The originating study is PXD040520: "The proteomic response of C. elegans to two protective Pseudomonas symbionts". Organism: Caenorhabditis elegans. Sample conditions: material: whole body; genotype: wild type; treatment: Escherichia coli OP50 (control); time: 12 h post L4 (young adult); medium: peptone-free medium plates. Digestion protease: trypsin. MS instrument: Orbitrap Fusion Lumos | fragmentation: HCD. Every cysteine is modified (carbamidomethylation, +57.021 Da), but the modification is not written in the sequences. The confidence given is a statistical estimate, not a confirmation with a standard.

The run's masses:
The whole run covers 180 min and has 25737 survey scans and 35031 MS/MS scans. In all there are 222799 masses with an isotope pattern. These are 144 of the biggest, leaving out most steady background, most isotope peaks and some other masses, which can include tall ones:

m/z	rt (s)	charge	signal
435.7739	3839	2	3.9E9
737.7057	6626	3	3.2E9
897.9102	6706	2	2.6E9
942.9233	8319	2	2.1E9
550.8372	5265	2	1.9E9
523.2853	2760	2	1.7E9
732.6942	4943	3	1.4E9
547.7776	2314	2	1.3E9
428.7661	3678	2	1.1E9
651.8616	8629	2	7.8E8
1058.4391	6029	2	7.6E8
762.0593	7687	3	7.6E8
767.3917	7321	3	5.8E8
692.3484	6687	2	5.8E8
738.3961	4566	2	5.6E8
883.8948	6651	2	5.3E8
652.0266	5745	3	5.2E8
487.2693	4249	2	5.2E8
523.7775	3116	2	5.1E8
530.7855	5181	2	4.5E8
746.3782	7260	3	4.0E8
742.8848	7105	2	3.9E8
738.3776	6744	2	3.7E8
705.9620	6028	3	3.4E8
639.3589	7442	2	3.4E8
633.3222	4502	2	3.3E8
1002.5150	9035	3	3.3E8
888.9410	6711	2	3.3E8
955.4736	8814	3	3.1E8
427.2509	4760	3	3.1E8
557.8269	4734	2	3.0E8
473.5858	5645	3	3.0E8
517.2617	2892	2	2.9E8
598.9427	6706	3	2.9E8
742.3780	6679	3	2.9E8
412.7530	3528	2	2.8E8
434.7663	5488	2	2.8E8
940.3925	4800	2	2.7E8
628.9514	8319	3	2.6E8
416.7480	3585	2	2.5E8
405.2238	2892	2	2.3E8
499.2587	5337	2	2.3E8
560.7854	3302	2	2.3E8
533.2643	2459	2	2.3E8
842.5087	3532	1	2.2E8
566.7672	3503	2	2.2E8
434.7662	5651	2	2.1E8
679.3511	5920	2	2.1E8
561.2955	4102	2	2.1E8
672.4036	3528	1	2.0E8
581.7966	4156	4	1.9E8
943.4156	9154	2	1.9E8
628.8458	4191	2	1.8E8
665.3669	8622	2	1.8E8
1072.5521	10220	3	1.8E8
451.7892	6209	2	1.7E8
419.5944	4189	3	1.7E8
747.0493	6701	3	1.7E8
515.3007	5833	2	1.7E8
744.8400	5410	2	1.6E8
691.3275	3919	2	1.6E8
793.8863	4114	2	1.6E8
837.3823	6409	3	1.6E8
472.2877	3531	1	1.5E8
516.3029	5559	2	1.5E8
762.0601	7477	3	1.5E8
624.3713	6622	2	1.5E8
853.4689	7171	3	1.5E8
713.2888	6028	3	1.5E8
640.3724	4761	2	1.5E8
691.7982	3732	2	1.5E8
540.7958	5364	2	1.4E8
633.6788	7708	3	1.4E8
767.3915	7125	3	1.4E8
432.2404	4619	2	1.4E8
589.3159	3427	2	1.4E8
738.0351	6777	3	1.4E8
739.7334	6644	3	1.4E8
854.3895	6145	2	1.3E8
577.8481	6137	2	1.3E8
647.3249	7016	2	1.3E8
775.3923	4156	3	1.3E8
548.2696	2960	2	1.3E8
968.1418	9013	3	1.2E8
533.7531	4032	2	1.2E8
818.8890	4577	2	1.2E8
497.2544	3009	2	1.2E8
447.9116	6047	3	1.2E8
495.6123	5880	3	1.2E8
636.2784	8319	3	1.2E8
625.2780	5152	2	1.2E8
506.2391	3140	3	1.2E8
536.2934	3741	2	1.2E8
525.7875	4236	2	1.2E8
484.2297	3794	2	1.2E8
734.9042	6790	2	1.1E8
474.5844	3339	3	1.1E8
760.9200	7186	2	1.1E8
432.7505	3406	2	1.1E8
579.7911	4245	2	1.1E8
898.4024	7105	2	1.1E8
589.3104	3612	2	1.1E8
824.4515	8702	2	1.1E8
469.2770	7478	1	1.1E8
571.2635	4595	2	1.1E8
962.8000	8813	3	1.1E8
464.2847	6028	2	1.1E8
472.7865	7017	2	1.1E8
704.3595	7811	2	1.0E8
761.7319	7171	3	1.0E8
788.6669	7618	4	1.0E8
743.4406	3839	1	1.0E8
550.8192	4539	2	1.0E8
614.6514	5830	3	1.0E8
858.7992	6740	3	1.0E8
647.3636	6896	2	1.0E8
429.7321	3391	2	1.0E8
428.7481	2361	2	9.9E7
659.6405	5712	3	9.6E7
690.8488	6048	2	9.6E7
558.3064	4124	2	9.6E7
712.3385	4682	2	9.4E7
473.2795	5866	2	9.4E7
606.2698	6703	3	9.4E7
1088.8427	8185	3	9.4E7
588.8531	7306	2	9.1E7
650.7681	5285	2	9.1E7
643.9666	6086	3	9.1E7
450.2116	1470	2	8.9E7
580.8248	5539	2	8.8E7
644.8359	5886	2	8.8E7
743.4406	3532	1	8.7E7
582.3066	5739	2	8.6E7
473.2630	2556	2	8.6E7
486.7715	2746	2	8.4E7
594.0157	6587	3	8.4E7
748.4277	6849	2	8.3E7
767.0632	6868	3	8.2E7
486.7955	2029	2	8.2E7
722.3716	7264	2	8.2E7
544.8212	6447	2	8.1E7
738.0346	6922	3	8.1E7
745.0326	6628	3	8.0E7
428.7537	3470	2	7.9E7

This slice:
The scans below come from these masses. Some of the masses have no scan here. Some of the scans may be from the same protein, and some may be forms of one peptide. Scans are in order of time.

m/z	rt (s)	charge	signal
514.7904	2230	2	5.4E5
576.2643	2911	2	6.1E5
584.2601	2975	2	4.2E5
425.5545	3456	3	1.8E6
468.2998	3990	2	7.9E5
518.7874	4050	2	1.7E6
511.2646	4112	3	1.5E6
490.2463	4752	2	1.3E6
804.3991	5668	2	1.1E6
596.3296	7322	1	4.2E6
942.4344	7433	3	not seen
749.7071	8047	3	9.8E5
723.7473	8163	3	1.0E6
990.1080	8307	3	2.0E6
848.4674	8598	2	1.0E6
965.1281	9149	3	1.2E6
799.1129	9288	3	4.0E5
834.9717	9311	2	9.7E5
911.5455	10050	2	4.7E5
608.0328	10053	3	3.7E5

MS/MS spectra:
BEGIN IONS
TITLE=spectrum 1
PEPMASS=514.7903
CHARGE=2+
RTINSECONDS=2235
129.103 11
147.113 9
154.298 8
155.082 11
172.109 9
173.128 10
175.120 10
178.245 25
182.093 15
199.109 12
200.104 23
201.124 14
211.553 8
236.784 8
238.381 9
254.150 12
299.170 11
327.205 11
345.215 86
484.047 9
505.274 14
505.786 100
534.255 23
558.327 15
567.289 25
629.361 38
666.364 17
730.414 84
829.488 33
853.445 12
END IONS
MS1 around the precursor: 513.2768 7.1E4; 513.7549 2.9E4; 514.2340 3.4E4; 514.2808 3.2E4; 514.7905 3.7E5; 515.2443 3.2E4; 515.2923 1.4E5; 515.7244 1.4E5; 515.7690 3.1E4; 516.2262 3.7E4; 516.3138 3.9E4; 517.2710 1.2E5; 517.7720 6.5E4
Explained peaks: 147.113 = y1, 345.215 = y3, 558.327 = y5, 629.361 = y6, 730.414 = y7, 829.488 = y8, 200.104 = b2, 299.170 = b3, 129.103 = y1-H2O, 327.205 = y3-H2O, 182.093 = b2-H2O, 567.289 = b6-H2O, 666.364 = b7-H2O, 172.109 = a2, 505.786 = precursor-H2O 2+, 173.128 = int VT-CO, 199.109 = int PT, 201.124 = int VT
Candidate: QAVTANVPTK
Estimated probability: 99%
Source protein: Vacuolar protein sorting-associated protein 13 (vps-13a, Q94010)

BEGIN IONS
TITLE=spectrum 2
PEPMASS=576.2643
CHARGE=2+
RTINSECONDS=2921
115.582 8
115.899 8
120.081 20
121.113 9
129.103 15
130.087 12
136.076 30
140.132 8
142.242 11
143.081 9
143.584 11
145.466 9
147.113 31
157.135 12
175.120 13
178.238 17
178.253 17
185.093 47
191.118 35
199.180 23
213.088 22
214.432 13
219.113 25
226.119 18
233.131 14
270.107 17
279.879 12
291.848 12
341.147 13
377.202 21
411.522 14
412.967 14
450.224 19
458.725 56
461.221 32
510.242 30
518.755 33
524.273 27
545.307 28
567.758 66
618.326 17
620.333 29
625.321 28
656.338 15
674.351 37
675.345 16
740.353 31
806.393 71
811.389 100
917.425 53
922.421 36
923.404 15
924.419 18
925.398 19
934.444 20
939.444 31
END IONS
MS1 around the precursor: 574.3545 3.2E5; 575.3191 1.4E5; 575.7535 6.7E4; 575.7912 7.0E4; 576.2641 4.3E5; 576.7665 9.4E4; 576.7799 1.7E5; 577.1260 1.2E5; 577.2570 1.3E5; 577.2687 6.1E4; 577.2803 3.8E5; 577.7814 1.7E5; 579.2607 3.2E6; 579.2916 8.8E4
Explained peaks: 147.113 = y1, 377.202 = y3, 524.273 = y4, 625.321 = y5, 740.353 = y6, 811.389 = y7, 939.444 = y8, 518.755 = y9 2+, 213.088 = b2, 341.147 = b3, 129.103 = y1-H2O, 130.087 = y1-NH3, 922.421 = y8-NH3, 461.221 = y8-H2O 2+, 510.242 = y9-NH3 2+, 185.093 = a2, 567.758 = precursor-NH3 2+, 226.119 = int PQ, 120.081 = immonium F
Candidate: DPQADTFTEK
Estimated probability: 99%
Source protein: Vacuolar protein sorting-associated protein 13 (vps-13a, Q94010)

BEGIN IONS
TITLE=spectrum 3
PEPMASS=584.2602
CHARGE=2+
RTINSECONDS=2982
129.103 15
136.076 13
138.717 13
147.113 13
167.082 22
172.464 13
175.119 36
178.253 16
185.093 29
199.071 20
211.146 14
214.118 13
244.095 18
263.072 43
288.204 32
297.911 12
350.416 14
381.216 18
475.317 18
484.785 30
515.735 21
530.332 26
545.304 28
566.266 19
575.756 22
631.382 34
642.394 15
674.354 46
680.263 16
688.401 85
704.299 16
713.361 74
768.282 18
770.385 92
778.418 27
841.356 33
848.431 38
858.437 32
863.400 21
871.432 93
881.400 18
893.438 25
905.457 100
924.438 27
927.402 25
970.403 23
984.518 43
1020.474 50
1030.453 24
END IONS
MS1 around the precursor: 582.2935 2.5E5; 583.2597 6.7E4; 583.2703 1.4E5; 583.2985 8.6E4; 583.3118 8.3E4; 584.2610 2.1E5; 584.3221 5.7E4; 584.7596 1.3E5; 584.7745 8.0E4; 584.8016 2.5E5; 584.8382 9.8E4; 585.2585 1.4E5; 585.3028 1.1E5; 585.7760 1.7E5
Explained peaks: 175.119 = y1, 288.204 = y2, 530.332 = y4, 631.382 = y5, 688.401 = y6, 848.431 = y7, 905.457 = y8, 1020.474 = y9, 263.072 = b2, 199.071 = b2-CH4SO, 575.756 = precursor-NH3 2+
Candidate: M[Oxidation]DGCGTEIIR
Estimated probability: 99%
Source protein: Vacuolar protein sorting-associated protein 13 (vps-13a, Q94010)

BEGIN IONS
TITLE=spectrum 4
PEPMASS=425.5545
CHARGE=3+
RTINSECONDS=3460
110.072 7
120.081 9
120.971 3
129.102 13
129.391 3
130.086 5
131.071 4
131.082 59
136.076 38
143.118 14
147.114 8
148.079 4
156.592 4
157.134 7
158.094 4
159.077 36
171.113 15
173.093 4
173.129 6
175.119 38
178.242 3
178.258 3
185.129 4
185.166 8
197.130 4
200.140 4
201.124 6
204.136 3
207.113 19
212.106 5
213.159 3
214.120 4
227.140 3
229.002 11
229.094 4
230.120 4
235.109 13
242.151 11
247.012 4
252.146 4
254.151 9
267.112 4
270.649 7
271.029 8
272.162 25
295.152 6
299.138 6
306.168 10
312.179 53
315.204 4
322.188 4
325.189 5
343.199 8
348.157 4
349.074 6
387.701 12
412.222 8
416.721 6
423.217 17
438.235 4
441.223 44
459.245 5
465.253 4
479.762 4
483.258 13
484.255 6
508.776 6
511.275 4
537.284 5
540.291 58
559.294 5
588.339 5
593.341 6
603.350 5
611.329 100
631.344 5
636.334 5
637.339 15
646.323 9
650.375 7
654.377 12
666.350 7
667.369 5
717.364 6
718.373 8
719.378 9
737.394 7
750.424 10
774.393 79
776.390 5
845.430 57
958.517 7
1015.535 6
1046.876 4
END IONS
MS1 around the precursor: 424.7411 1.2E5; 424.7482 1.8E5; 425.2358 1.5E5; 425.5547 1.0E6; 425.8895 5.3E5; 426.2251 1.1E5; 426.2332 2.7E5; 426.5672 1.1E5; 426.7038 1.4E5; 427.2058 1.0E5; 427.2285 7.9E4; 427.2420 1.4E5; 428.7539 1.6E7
Explained peaks: 175.119 = y1, 312.179 = y2, 156.592 = y2 2+, 441.223 = y3, 540.291 = y4, 270.649 = y4 2+, 611.329 = y5, 306.168 = y5 2+, 774.393 = y6, 387.701 = y6 2+, 845.430 = y7, 423.217 = y7 2+, 958.517 = y8, 479.762 = y8 2+, 1015.535 = y9, 159.077 = b2, 158.094 = y1-NH3, 295.152 = y2-NH3, 148.079 = y2-NH3 2+, 212.106 = y3-H2O 2+, 299.138 = b4-H2O, 412.222 = b5-H2O, 483.258 = b6-H2O, 646.323 = b7-H2O, 717.364 = b8-H2O, 131.082 = a2, 143.118 = int GL-CO, 157.134 = int LA-CO, 171.113 = int GL, 173.093 = int AT, 185.129 = int LA, 207.113 = int AY-CO, 235.109 = int AY, 242.151 = int GLA, 254.151 = int TGL-H2O, 267.112 = int EH, 272.162 = int TGL, 343.199 = int ATGL, 110.072 = immonium H, 136.076 = immonium Y
Candidate: SATGLAYAVEHR
Estimated probability: 99%
Source protein: Vacuolar protein sorting-associated protein 13 (vps-13a, Q94010)

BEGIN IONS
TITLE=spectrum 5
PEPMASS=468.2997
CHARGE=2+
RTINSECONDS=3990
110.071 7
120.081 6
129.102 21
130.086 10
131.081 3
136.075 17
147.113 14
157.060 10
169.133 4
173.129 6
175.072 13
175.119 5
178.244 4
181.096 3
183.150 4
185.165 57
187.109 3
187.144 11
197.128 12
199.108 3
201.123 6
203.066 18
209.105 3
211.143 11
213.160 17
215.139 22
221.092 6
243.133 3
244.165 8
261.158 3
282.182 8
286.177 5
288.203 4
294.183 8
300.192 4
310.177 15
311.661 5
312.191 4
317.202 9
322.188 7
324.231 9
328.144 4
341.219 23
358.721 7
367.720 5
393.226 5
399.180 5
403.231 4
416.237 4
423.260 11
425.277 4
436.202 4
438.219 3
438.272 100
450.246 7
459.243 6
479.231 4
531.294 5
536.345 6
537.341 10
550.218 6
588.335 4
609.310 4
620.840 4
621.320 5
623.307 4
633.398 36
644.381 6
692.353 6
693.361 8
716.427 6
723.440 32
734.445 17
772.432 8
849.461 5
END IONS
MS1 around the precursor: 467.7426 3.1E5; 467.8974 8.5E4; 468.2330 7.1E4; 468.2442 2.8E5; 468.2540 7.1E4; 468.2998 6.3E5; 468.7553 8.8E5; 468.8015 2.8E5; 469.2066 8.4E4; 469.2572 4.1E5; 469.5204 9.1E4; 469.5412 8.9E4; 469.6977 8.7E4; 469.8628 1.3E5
Explained peaks: 147.113 = y1, 244.165 = y2, 341.219 = y3, 438.272 = y4, 537.341 = y5, 723.440 = y7, 213.160 = b2, 300.192 = b3, 129.102 = y1-H2O, 130.086 = y1-NH3, 282.182 = b3-H2O, 185.165 = a2, 286.177 = int SVV, 294.183 = int VPP
Candidate: VLSVVPPPK
Estimated probability: 99%
Source protein: Vacuolar protein sorting-associated protein 13 (vps-13a, Q94010)
Another precursor seems to contribute: SDTPLLYK [z=2] - 203.066 = b2, 310.177 = y2, 423.260 = y3, 536.345 = y4, 633.398 = y5, 734.445 = y6

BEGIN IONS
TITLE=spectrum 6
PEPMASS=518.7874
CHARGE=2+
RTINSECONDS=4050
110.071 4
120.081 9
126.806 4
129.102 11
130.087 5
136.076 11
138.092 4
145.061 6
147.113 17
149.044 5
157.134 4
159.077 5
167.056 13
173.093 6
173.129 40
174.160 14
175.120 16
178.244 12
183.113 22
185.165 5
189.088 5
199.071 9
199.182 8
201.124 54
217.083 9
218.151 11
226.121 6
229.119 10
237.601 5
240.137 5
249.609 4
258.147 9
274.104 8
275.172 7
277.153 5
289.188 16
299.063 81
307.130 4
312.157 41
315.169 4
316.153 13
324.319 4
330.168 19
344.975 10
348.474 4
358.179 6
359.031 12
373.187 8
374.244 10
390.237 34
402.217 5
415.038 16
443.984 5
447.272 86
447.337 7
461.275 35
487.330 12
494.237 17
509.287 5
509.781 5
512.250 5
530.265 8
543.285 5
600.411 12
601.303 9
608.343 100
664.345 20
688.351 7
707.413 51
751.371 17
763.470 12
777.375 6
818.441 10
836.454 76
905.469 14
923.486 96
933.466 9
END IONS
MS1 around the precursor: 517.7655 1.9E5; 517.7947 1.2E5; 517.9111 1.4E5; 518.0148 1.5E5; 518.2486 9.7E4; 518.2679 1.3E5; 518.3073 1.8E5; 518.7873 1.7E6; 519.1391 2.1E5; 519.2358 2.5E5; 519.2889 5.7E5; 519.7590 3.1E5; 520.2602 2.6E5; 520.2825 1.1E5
Explained peaks: 147.113 = y1, 218.151 = y2, 289.188 = y3, 390.237 = y4, 461.275 = y5, 608.343 = y6, 707.413 = y7, 836.454 = y8, 923.486 = y9, 201.124 = b2, 330.168 = b3, 129.102 = y1-H2O, 130.087 = y1-NH3, 818.441 = y8-H2O, 905.469 = y9-H2O, 183.113 = b2-H2O, 312.157 = b3-H2O, 173.129 = a2, 509.781 = precursor-H2O 2+, 173.093 = int AT, 189.088 = int SE-CO, 199.071 = int SE-H2O, 217.083 = int SE, 229.119 = int EV, 315.169 = int ATAA, 316.153 = int SEV, 120.081 = immonium F
Candidate: LSEVFATAAK
Estimated probability: 99%
Source protein: Vacuolar protein sorting-associated protein 13 (vps-13a, Q94010)

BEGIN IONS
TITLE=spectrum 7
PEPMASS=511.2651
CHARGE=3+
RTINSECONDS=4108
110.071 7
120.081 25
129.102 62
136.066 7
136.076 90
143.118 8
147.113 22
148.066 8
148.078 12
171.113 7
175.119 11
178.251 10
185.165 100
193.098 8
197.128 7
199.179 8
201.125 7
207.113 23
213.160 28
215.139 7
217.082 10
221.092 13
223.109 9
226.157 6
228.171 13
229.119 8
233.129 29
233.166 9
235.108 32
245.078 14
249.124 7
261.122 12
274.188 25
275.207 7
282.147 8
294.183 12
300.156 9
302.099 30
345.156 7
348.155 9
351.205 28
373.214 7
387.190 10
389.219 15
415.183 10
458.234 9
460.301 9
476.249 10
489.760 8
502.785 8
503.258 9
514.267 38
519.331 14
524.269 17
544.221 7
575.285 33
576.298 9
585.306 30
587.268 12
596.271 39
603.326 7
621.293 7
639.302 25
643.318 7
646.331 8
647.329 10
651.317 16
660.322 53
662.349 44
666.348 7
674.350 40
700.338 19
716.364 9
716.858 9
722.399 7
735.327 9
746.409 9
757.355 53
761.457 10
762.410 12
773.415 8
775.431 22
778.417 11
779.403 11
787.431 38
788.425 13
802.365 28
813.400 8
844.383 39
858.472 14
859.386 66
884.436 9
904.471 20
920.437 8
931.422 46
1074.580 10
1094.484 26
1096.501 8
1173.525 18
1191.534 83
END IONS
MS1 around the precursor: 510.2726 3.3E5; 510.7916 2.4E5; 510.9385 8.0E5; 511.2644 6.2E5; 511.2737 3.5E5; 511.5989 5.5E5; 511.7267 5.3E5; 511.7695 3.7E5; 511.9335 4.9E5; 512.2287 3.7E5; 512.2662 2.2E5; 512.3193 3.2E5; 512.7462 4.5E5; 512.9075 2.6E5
Explained peaks: 147.113 = y1, 294.183 = y2, 351.205 = y3, 514.267 = y4, 585.306 = y5, 700.338 = y6, 757.355 = y7, 844.383 = y8, 931.422 = y9, 1094.484 = y10, 1191.534 = y11, 596.271 = y11 2+, 660.322 = y12 2+, 213.160 = b2, 775.431 = b7, 129.102 = y1-H2O, 249.124 = y4-NH3 2+, 1173.525 = y11-H2O, 587.268 = y11-H2O 2+, 651.317 = y12-H2O 2+, 185.165 = a2, 193.098 = int YG-CO, 207.113 = int AY-CO, 221.092 = int YG, 226.157 = int KP, 228.171 = int VK, 235.108 = int AY, 348.155 = int PYS, 389.219 = int KPY, 476.249 = int KPYS, 120.081 = immonium F, 136.076 = immonium Y
Candidate: IVKPYSSGDAYGFK
Estimated probability: 99%
Source protein: Vacuolar protein sorting-associated protein 13 (vps-13a, Q94010)

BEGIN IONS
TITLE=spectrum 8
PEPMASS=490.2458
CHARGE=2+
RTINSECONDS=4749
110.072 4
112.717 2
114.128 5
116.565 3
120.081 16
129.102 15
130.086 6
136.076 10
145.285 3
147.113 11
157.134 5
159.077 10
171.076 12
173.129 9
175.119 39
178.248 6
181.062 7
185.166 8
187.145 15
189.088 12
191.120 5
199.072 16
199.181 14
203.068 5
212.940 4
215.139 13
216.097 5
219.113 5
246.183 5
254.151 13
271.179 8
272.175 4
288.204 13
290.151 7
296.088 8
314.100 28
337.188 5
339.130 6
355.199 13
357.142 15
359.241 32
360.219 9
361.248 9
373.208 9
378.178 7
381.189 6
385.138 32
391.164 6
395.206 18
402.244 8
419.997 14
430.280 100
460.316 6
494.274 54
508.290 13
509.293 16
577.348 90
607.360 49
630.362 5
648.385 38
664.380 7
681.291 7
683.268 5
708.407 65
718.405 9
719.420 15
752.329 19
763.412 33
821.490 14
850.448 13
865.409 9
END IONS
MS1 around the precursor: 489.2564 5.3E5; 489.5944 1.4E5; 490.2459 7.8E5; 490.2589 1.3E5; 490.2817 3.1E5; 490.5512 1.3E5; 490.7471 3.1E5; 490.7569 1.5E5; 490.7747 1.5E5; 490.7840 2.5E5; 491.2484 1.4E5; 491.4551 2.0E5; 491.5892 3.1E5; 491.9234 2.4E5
Explained peaks: 175.119 = y1, 288.204 = y2, 359.241 = y3, 430.280 = y4, 577.348 = y5, 648.385 = y6, 763.412 = y7, 850.448 = y8, 271.179 = y2-NH3, 373.208 = y7-H2O 2+, 199.072 = b2-H2O, 314.100 = b3-H2O, 385.138 = b4-H2O, 189.088 = a2, 191.120 = int AF-CO, 203.068 = int SD, 219.113 = int AF, 290.151 = int AFA, 120.081 = immonium F
Candidate: ESDAFAALR
Estimated probability: 99%
Source protein: Vacuolar protein sorting-associated protein 13 (vps-13a, Q94010)
Another precursor seems to contribute: ASLTIVYGR [z=2] - 159.077 = b2, 395.206 = y3, 494.274 = y4, 607.360 = y5, 708.407 = y6, 821.490 = y7

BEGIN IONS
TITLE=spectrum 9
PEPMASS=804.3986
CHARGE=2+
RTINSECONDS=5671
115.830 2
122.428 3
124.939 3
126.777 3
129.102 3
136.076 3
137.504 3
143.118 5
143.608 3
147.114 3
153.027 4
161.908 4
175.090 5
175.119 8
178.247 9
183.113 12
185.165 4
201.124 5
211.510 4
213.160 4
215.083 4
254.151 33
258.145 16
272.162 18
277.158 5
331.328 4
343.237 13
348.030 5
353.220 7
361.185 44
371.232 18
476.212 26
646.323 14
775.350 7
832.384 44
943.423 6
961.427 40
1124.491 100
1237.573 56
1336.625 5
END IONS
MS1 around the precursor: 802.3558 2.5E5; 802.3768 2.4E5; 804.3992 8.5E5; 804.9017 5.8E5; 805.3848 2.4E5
Explained peaks: 175.119 = y1, 361.185 = y3, 476.212 = y4, 646.323 = y6, 832.384 = y8, 961.427 = y9, 1124.491 = y10, 1237.573 = y11, 201.124 = b2, 272.162 = b3, 371.232 = b4, 943.423 = y9-H2O, 183.113 = b2-H2O, 254.151 = b3-H2O, 353.220 = b4-H2O, 343.237 = a4, 185.165 = int VL-CO, 213.160 = int VL, 258.145 = int SAV, 277.158 = int LY, 136.076 = immonium Y
Candidate: ISAVLYEGEAVN[Deamidated]GER
Estimated probability: 99%
Source protein: Vacuolar protein sorting-associated protein 13 (vps-13a, Q94010)

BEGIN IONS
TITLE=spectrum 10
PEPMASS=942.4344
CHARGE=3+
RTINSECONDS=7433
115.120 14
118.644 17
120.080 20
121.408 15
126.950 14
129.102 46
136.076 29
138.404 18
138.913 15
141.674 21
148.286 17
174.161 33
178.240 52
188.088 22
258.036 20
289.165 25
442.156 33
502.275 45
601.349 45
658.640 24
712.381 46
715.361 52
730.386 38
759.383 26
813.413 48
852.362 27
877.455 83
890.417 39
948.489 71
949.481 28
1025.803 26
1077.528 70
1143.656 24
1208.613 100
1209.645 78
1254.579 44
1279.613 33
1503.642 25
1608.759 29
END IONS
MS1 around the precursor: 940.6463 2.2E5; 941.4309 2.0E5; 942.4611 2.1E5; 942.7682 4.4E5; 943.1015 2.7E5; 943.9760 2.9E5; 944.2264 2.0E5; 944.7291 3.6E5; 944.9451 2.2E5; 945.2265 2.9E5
Explained peaks: 289.165 = y2, 502.275 = y4, 601.349 = y5, 730.386 = y6, 877.455 = y7, 948.489 = y8, 1077.528 = y9, 1279.613 = y11, 712.381 = b6, 1254.579 = b11, 442.156 = int PNDD, 120.080 = immonium F, 136.076 = immonium Y
Candidate: YQAHLVTPNDDYEAMEAFEVNVNR
Estimated probability: 90%
Source protein: Vacuolar protein sorting-associated protein 13 (vps-13a, Q94010)

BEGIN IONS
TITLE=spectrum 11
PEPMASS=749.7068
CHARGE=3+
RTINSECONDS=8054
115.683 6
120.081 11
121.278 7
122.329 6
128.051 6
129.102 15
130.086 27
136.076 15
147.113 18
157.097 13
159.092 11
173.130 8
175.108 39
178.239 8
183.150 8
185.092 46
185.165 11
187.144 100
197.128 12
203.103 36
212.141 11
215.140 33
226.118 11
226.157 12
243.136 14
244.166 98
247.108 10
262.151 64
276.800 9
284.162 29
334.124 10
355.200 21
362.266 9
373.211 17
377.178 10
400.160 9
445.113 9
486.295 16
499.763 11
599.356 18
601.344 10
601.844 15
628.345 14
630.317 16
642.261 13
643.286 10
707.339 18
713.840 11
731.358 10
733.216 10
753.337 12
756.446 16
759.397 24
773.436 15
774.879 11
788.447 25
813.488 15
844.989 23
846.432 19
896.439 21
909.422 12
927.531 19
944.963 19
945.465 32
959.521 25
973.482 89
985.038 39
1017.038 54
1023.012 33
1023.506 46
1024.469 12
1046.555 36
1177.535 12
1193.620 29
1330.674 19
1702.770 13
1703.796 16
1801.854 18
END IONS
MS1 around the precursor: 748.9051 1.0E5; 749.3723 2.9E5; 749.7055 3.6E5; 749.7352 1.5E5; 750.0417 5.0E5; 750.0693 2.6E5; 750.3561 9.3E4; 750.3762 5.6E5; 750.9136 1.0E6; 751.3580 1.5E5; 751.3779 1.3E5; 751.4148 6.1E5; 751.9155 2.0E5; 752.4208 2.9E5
Explained peaks: 147.113 = y1, 244.166 = y2, 373.211 = y3, 486.295 = y4, 773.436 = y7, 959.521 = y8, 1046.555 = y9, 1193.620 = y10, 1330.674 = y11, 896.439 = y15 2+, 944.963 = y16 2+, 973.482 = y17 2+, 1023.012 = y18 2+, 203.103 = b2, 129.102 = y1-H2O, 130.086 = y1-NH3, 226.157 = y2-H2O, 355.200 = y3-H2O, 185.092 = b2-H2O, 284.162 = b3-H2O, 175.108 = a2, 120.081 = immonium F, 159.092 = immonium W, 945.465 = y16 2+ iso1, 1023.506 = y18 2+ iso1
Candidate: TTVGPNEFAHFSWSSIIEPK
Estimated probability: 99%
Source protein: Vacuolar protein sorting-associated protein 13 (vps-13a, Q94010)

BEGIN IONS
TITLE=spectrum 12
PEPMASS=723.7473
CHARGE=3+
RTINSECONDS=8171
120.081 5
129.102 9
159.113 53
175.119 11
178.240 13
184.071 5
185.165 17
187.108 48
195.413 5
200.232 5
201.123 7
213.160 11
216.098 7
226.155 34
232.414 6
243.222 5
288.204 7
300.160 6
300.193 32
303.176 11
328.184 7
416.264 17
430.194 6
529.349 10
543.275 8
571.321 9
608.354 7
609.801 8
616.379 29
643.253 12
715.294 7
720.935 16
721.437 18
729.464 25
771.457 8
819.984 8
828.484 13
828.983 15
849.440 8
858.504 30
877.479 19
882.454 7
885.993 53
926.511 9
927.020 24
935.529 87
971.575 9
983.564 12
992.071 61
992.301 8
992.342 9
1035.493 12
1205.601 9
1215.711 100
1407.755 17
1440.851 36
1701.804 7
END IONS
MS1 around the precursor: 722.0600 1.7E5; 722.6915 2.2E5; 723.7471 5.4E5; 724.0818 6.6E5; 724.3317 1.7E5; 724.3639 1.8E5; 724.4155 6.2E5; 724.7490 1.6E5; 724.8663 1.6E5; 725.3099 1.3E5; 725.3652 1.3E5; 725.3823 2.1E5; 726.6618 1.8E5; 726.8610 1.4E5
Explained peaks: 175.119 = y1, 303.176 = y2, 416.264 = y3, 529.349 = y4, 616.379 = y5, 729.464 = y6, 858.504 = y7, 1215.711 = y10, 608.354 = y10 2+, 1440.851 = y12, 720.935 = y12 2+, 771.457 = y13 2+, 828.484 = y14 2+, 885.993 = y15 2+, 935.529 = y16 2+, 992.071 = y17 2+, 187.108 = b2, 300.193 = b3, 877.479 = b16 2+, 926.511 = y16-H2O 2+, 927.020 = y16-NH3 2+, 983.564 = y17-NH3 2+, 159.113 = a2, 185.165 = int VI-CO, 201.123 = int LS, 213.160 = int VI, 216.098 = int NT, 226.155 = int PK, 430.194 = int VDNT, 120.081 = immonium F, 721.437 = y12 2+ iso1, 828.983 = y14 2+ iso1
Candidate: SVIVDNTPKPFIELSLLQR
Estimated probability: 99%
Source protein: Vacuolar protein sorting-associated protein 13 (vps-13a, Q94010)

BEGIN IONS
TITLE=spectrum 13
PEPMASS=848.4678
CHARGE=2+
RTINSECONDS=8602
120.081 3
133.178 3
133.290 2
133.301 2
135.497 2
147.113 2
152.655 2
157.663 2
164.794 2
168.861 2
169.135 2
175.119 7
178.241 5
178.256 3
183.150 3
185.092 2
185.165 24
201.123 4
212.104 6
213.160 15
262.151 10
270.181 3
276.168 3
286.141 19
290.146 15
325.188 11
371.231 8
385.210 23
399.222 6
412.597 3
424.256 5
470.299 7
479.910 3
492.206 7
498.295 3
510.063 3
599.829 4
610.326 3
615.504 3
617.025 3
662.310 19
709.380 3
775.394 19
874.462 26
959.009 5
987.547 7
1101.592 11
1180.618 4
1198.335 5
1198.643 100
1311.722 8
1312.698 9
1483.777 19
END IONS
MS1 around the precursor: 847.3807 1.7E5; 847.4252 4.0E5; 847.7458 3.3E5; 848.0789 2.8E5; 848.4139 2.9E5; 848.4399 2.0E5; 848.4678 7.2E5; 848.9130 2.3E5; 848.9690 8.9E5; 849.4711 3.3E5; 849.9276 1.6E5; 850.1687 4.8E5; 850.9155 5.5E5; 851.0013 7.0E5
Explained peaks: 175.119 = y1, 290.146 = y2, 492.206 = y4, 662.310 = y6, 775.394 = y7, 874.462 = y8, 987.547 = y9, 1101.592 = y10, 1198.643 = y11, 599.829 = y11 2+, 1311.722 = y12, 1483.777 = y14, 213.160 = b2, 270.181 = b3, 385.210 = b4, 498.295 = b5, 185.165 = a2, 470.299 = a5, 201.123 = int IS, 212.104 = int PN, 286.141 = int IGD, 325.188 = int LPN, 371.231 = int IGIS, 399.222 = int IGDL, 424.256 = int PNIV
Candidate: VIGDLPNIVIGISDDR
Estimated probability: 99%
Source protein: Vacuolar protein sorting-associated protein 13 (vps-13a, Q94010)

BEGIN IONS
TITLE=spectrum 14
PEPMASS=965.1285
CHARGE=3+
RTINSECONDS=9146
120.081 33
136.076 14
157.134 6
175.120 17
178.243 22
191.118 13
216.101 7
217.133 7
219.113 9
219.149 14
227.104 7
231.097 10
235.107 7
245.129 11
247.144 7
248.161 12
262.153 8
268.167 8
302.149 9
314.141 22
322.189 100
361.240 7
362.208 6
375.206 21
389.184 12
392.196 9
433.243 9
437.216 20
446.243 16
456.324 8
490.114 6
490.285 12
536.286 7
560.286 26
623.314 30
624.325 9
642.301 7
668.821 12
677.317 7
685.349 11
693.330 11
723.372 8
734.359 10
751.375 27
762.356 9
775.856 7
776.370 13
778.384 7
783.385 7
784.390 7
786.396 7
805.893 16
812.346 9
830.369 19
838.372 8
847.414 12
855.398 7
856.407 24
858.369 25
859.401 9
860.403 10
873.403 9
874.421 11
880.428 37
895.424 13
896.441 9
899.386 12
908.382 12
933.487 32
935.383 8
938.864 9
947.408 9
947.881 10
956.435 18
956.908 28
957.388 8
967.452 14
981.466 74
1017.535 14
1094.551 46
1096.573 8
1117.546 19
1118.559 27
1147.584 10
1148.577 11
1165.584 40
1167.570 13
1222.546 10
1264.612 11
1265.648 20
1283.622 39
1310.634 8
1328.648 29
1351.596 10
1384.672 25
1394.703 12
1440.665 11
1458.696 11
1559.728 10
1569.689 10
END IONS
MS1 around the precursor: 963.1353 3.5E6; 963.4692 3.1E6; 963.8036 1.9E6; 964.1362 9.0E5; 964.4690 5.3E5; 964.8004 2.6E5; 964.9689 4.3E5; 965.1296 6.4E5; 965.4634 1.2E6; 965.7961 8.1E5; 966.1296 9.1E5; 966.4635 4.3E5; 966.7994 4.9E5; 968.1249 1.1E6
Explained peaks: 175.120 = y1, 322.189 = y2, 437.216 = y3, 219.113 = y3 2+, 536.286 = y4, 623.314 = y5, 751.375 = y6, 880.428 = y7, 981.466 = y8, 1094.551 = y9, 1165.584 = y10, 1328.648 = y11, 1167.570 = y20 2+, 247.144 = b2, 375.206 = b3, 446.243 = b4, 560.286 = b5, 873.403 = b8, 1117.546 = b10, 1264.612 = b11, 734.359 = y6-NH3, 1147.584 = y10-H2O, 1148.577 = y10-NH3, 1310.634 = y11-H2O, 1440.665 = y12-NH3, 855.398 = b8-H2O, 219.149 = a2, 216.101 = int QS, 217.133 = int PF-CO, 227.104 = int PE, 231.097 = int TE, 235.107 = int YA, 245.129 = int PF, 392.196 = int PFF, 693.330 = int PFFATE, 120.081 = immonium F, 136.076 = immonium Y
Candidate: FVQANPESPFFATEYALTEQSVDFR
Estimated probability: 99%
Source protein: Vacuolar protein sorting-associated protein 13 (vps-13a, Q94010)

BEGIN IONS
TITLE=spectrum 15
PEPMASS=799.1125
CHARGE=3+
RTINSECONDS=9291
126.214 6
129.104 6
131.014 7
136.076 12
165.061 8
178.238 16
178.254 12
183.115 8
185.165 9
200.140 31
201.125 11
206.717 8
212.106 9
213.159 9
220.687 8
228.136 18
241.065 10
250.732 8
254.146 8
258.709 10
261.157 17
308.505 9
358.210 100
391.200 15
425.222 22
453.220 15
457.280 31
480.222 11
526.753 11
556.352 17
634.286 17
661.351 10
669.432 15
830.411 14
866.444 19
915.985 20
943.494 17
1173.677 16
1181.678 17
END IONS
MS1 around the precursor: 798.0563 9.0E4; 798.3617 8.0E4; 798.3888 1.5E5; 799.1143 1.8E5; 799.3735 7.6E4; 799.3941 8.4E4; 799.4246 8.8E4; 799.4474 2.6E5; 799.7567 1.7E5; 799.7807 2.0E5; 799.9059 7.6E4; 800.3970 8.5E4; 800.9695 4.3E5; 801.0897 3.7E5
Explained peaks: 261.157 = y2, 358.210 = y3, 457.280 = y4, 556.352 = y5, 669.432 = y6, 228.136 = b2, 391.200 = b3, 634.286 = b5, 830.411 = b7, 943.494 = b8, 129.104 = y1-H2O, 200.140 = a2, 183.115 = int TV-H2O, 185.165 = int VI-CO, 201.125 = int TV, 212.106 = int PN, 213.159 = int VI, 136.076 = immonium Y
Candidate: NLYNEPVIATVDGLNLIVVPNK
Estimated probability: 99%
Source protein: Vacuolar protein sorting-associated protein 13 (vps-13a, Q94010)

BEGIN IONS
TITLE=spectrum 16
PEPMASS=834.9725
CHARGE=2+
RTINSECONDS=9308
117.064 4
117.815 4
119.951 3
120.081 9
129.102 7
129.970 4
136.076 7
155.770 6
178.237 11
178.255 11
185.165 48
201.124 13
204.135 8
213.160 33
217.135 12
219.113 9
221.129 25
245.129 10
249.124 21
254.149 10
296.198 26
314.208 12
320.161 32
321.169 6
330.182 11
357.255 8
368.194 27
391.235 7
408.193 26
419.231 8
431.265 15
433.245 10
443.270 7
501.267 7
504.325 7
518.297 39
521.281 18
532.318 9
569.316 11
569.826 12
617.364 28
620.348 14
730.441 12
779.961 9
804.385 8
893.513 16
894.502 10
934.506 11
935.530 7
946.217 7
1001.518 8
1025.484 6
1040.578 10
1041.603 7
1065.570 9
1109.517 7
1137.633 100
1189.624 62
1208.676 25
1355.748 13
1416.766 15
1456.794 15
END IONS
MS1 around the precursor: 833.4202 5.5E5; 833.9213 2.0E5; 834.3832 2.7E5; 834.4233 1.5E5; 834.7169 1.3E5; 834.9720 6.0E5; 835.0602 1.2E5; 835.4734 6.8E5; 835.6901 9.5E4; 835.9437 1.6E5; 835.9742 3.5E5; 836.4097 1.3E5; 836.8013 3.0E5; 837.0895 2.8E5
Explained peaks: 204.135 = y2, 431.265 = y4, 518.297 = y5, 617.364 = y6, 730.441 = y7, 893.513 = y8, 1040.578 = y9, 1137.633 = y10, 569.316 = y10 2+, 1208.676 = y11, 1355.748 = y12, 1456.794 = y13, 213.160 = b2, 314.208 = b3, 532.318 = b5, 129.102 = y1-H2O, 501.267 = y5-NH3, 296.198 = b3-H2O, 443.270 = b4-H2O, 185.165 = a2, 201.124 = int VT, 217.135 = int PF-CO, 219.113 = int FA, 221.129 = int TF-CO, 245.129 = int PF, 249.124 = int TF, 320.161 = int TFA, 408.193 = int PFY, 419.231 = int VTFA, 521.281 = int PFYL, 620.348 = int PFYLV, 120.081 = immonium F, 136.076 = immonium Y
Candidate: IVTFAPFYLVSNLGK
Estimated probability: 99%
Source protein: Vacuolar protein sorting-associated protein 13 (vps-13a, Q94010)

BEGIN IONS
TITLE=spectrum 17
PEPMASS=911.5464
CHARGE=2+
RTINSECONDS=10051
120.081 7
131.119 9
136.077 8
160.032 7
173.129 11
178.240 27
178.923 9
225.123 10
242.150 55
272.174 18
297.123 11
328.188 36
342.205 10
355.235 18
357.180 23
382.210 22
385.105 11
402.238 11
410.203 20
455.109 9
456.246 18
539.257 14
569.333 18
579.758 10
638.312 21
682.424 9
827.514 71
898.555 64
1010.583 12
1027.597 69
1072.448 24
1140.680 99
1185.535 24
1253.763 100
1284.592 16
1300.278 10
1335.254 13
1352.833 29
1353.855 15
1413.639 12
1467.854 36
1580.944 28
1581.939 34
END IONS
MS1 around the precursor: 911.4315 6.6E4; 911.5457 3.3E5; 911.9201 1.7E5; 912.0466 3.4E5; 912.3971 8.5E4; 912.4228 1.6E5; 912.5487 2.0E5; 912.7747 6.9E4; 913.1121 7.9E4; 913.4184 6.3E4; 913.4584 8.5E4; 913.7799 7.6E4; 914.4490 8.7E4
Explained peaks: 272.174 = y2, 827.514 = y7, 898.555 = y8, 1027.597 = y9, 1140.680 = y10, 1253.763 = y11, 1352.833 = y12, 1467.854 = y13, 1580.944 = y14, 242.150 = b2, 355.235 = b3, 569.333 = b5, 225.123 = b2-NH3, 328.188 = int LDV, 357.180 = int QLD, 456.246 = int QLDV, 120.081 = immonium F, 1581.939 = y14 iso1
Candidate: IQLDVILEAPFIVVPR
Estimated probability: 99%
Source protein: Vacuolar protein sorting-associated protein 13 (vps-13a, Q94010)

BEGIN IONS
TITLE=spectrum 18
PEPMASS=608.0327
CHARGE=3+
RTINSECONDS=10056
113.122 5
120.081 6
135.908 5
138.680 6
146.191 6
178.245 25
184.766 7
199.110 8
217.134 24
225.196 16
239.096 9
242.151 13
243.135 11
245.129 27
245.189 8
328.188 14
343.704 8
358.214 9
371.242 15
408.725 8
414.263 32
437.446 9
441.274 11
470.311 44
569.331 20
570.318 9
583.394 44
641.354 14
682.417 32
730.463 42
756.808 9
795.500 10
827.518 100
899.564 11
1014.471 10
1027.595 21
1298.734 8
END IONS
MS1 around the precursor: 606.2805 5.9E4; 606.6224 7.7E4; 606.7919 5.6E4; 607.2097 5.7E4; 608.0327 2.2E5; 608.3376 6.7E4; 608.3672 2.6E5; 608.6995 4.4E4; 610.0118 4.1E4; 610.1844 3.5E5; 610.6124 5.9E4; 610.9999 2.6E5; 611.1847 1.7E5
The same neutral mass as scan 17, at another charge and at about the same time. The peaks in common include scan 17's b2, b5, y7 and y9.
Explained peaks: 371.242 = y3, 470.311 = y4, 583.394 = y5, 730.463 = y6, 827.518 = y7, 414.263 = y7 2+, 1027.595 = y9, 242.151 = b2, 569.331 = b5, 682.417 = b6, 795.500 = b7, 217.134 = int PF-CO, 243.135 = int LE, 245.129 = int PF, 328.188 = int LDV, 358.214 = int PFI, 441.274 = int LDVI, 120.081 = immonium F
Candidate: IQLDVILEAPFIVVPR
Estimated probability: 99%
Source protein: Vacuolar protein sorting-associated protein 13 (vps-13a, Q94010)

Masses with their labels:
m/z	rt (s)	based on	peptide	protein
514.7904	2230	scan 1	QAVTANVPTK	vps-13a
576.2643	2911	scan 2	DPQADTFTEK	vps-13a
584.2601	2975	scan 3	M[Oxidation]DGCGTEIIR	vps-13a
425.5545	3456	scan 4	SATGLAYAVEHR	vps-13a
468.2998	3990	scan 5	VLSVVPPPK	vps-13a
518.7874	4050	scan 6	LSEVFATAAK	vps-13a
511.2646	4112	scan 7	IVKPYSSGDAYGFK	vps-13a
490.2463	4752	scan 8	ESDAFAALR	vps-13a
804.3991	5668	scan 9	ISAVLYEGEAVN[Deamidated]GER	vps-13a
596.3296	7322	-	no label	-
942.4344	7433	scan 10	YQAHLVTPNDDYEAMEAFEVNVNR	vps-13a
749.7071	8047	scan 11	TTVGPNEFAHFSWSSIIEPK	vps-13a
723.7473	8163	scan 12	SVIVDNTPKPFIELSLLQR	vps-13a
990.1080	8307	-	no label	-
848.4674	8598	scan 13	VIGDLPNIVIGISDDR	vps-13a
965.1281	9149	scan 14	FVQANPESPFFATEYALTEQSVDFR	vps-13a
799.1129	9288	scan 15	NLYNEPVIATVDGLNLIVVPNK	vps-13a
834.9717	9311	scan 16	IVTFAPFYLVSNLGK	vps-13a
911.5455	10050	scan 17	IQLDVILEAPFIVVPR	vps-13a
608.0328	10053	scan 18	IQLDVILEAPFIVVPR	vps-13a

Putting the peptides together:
- Scans 1, 2, 3, 4, 5, 6, 7, 8, 9, 10, 11, 12, 13, 14, 15, 16, 17 and 18: 17 peptides of Vacuolar protein sorting-associated protein 13 (vps-13a, Q94010). These scans cover residues 73-94, 130-139, 537-546, 621-632, 753-768, 927-951, 1204-1219, 1398-1412, 1414-1422, 1523-1532, 1875-1884, 2350-2364, 2478-2497, 2624-2647, 2702-2729 and 3087-3100 of its 3212 residues.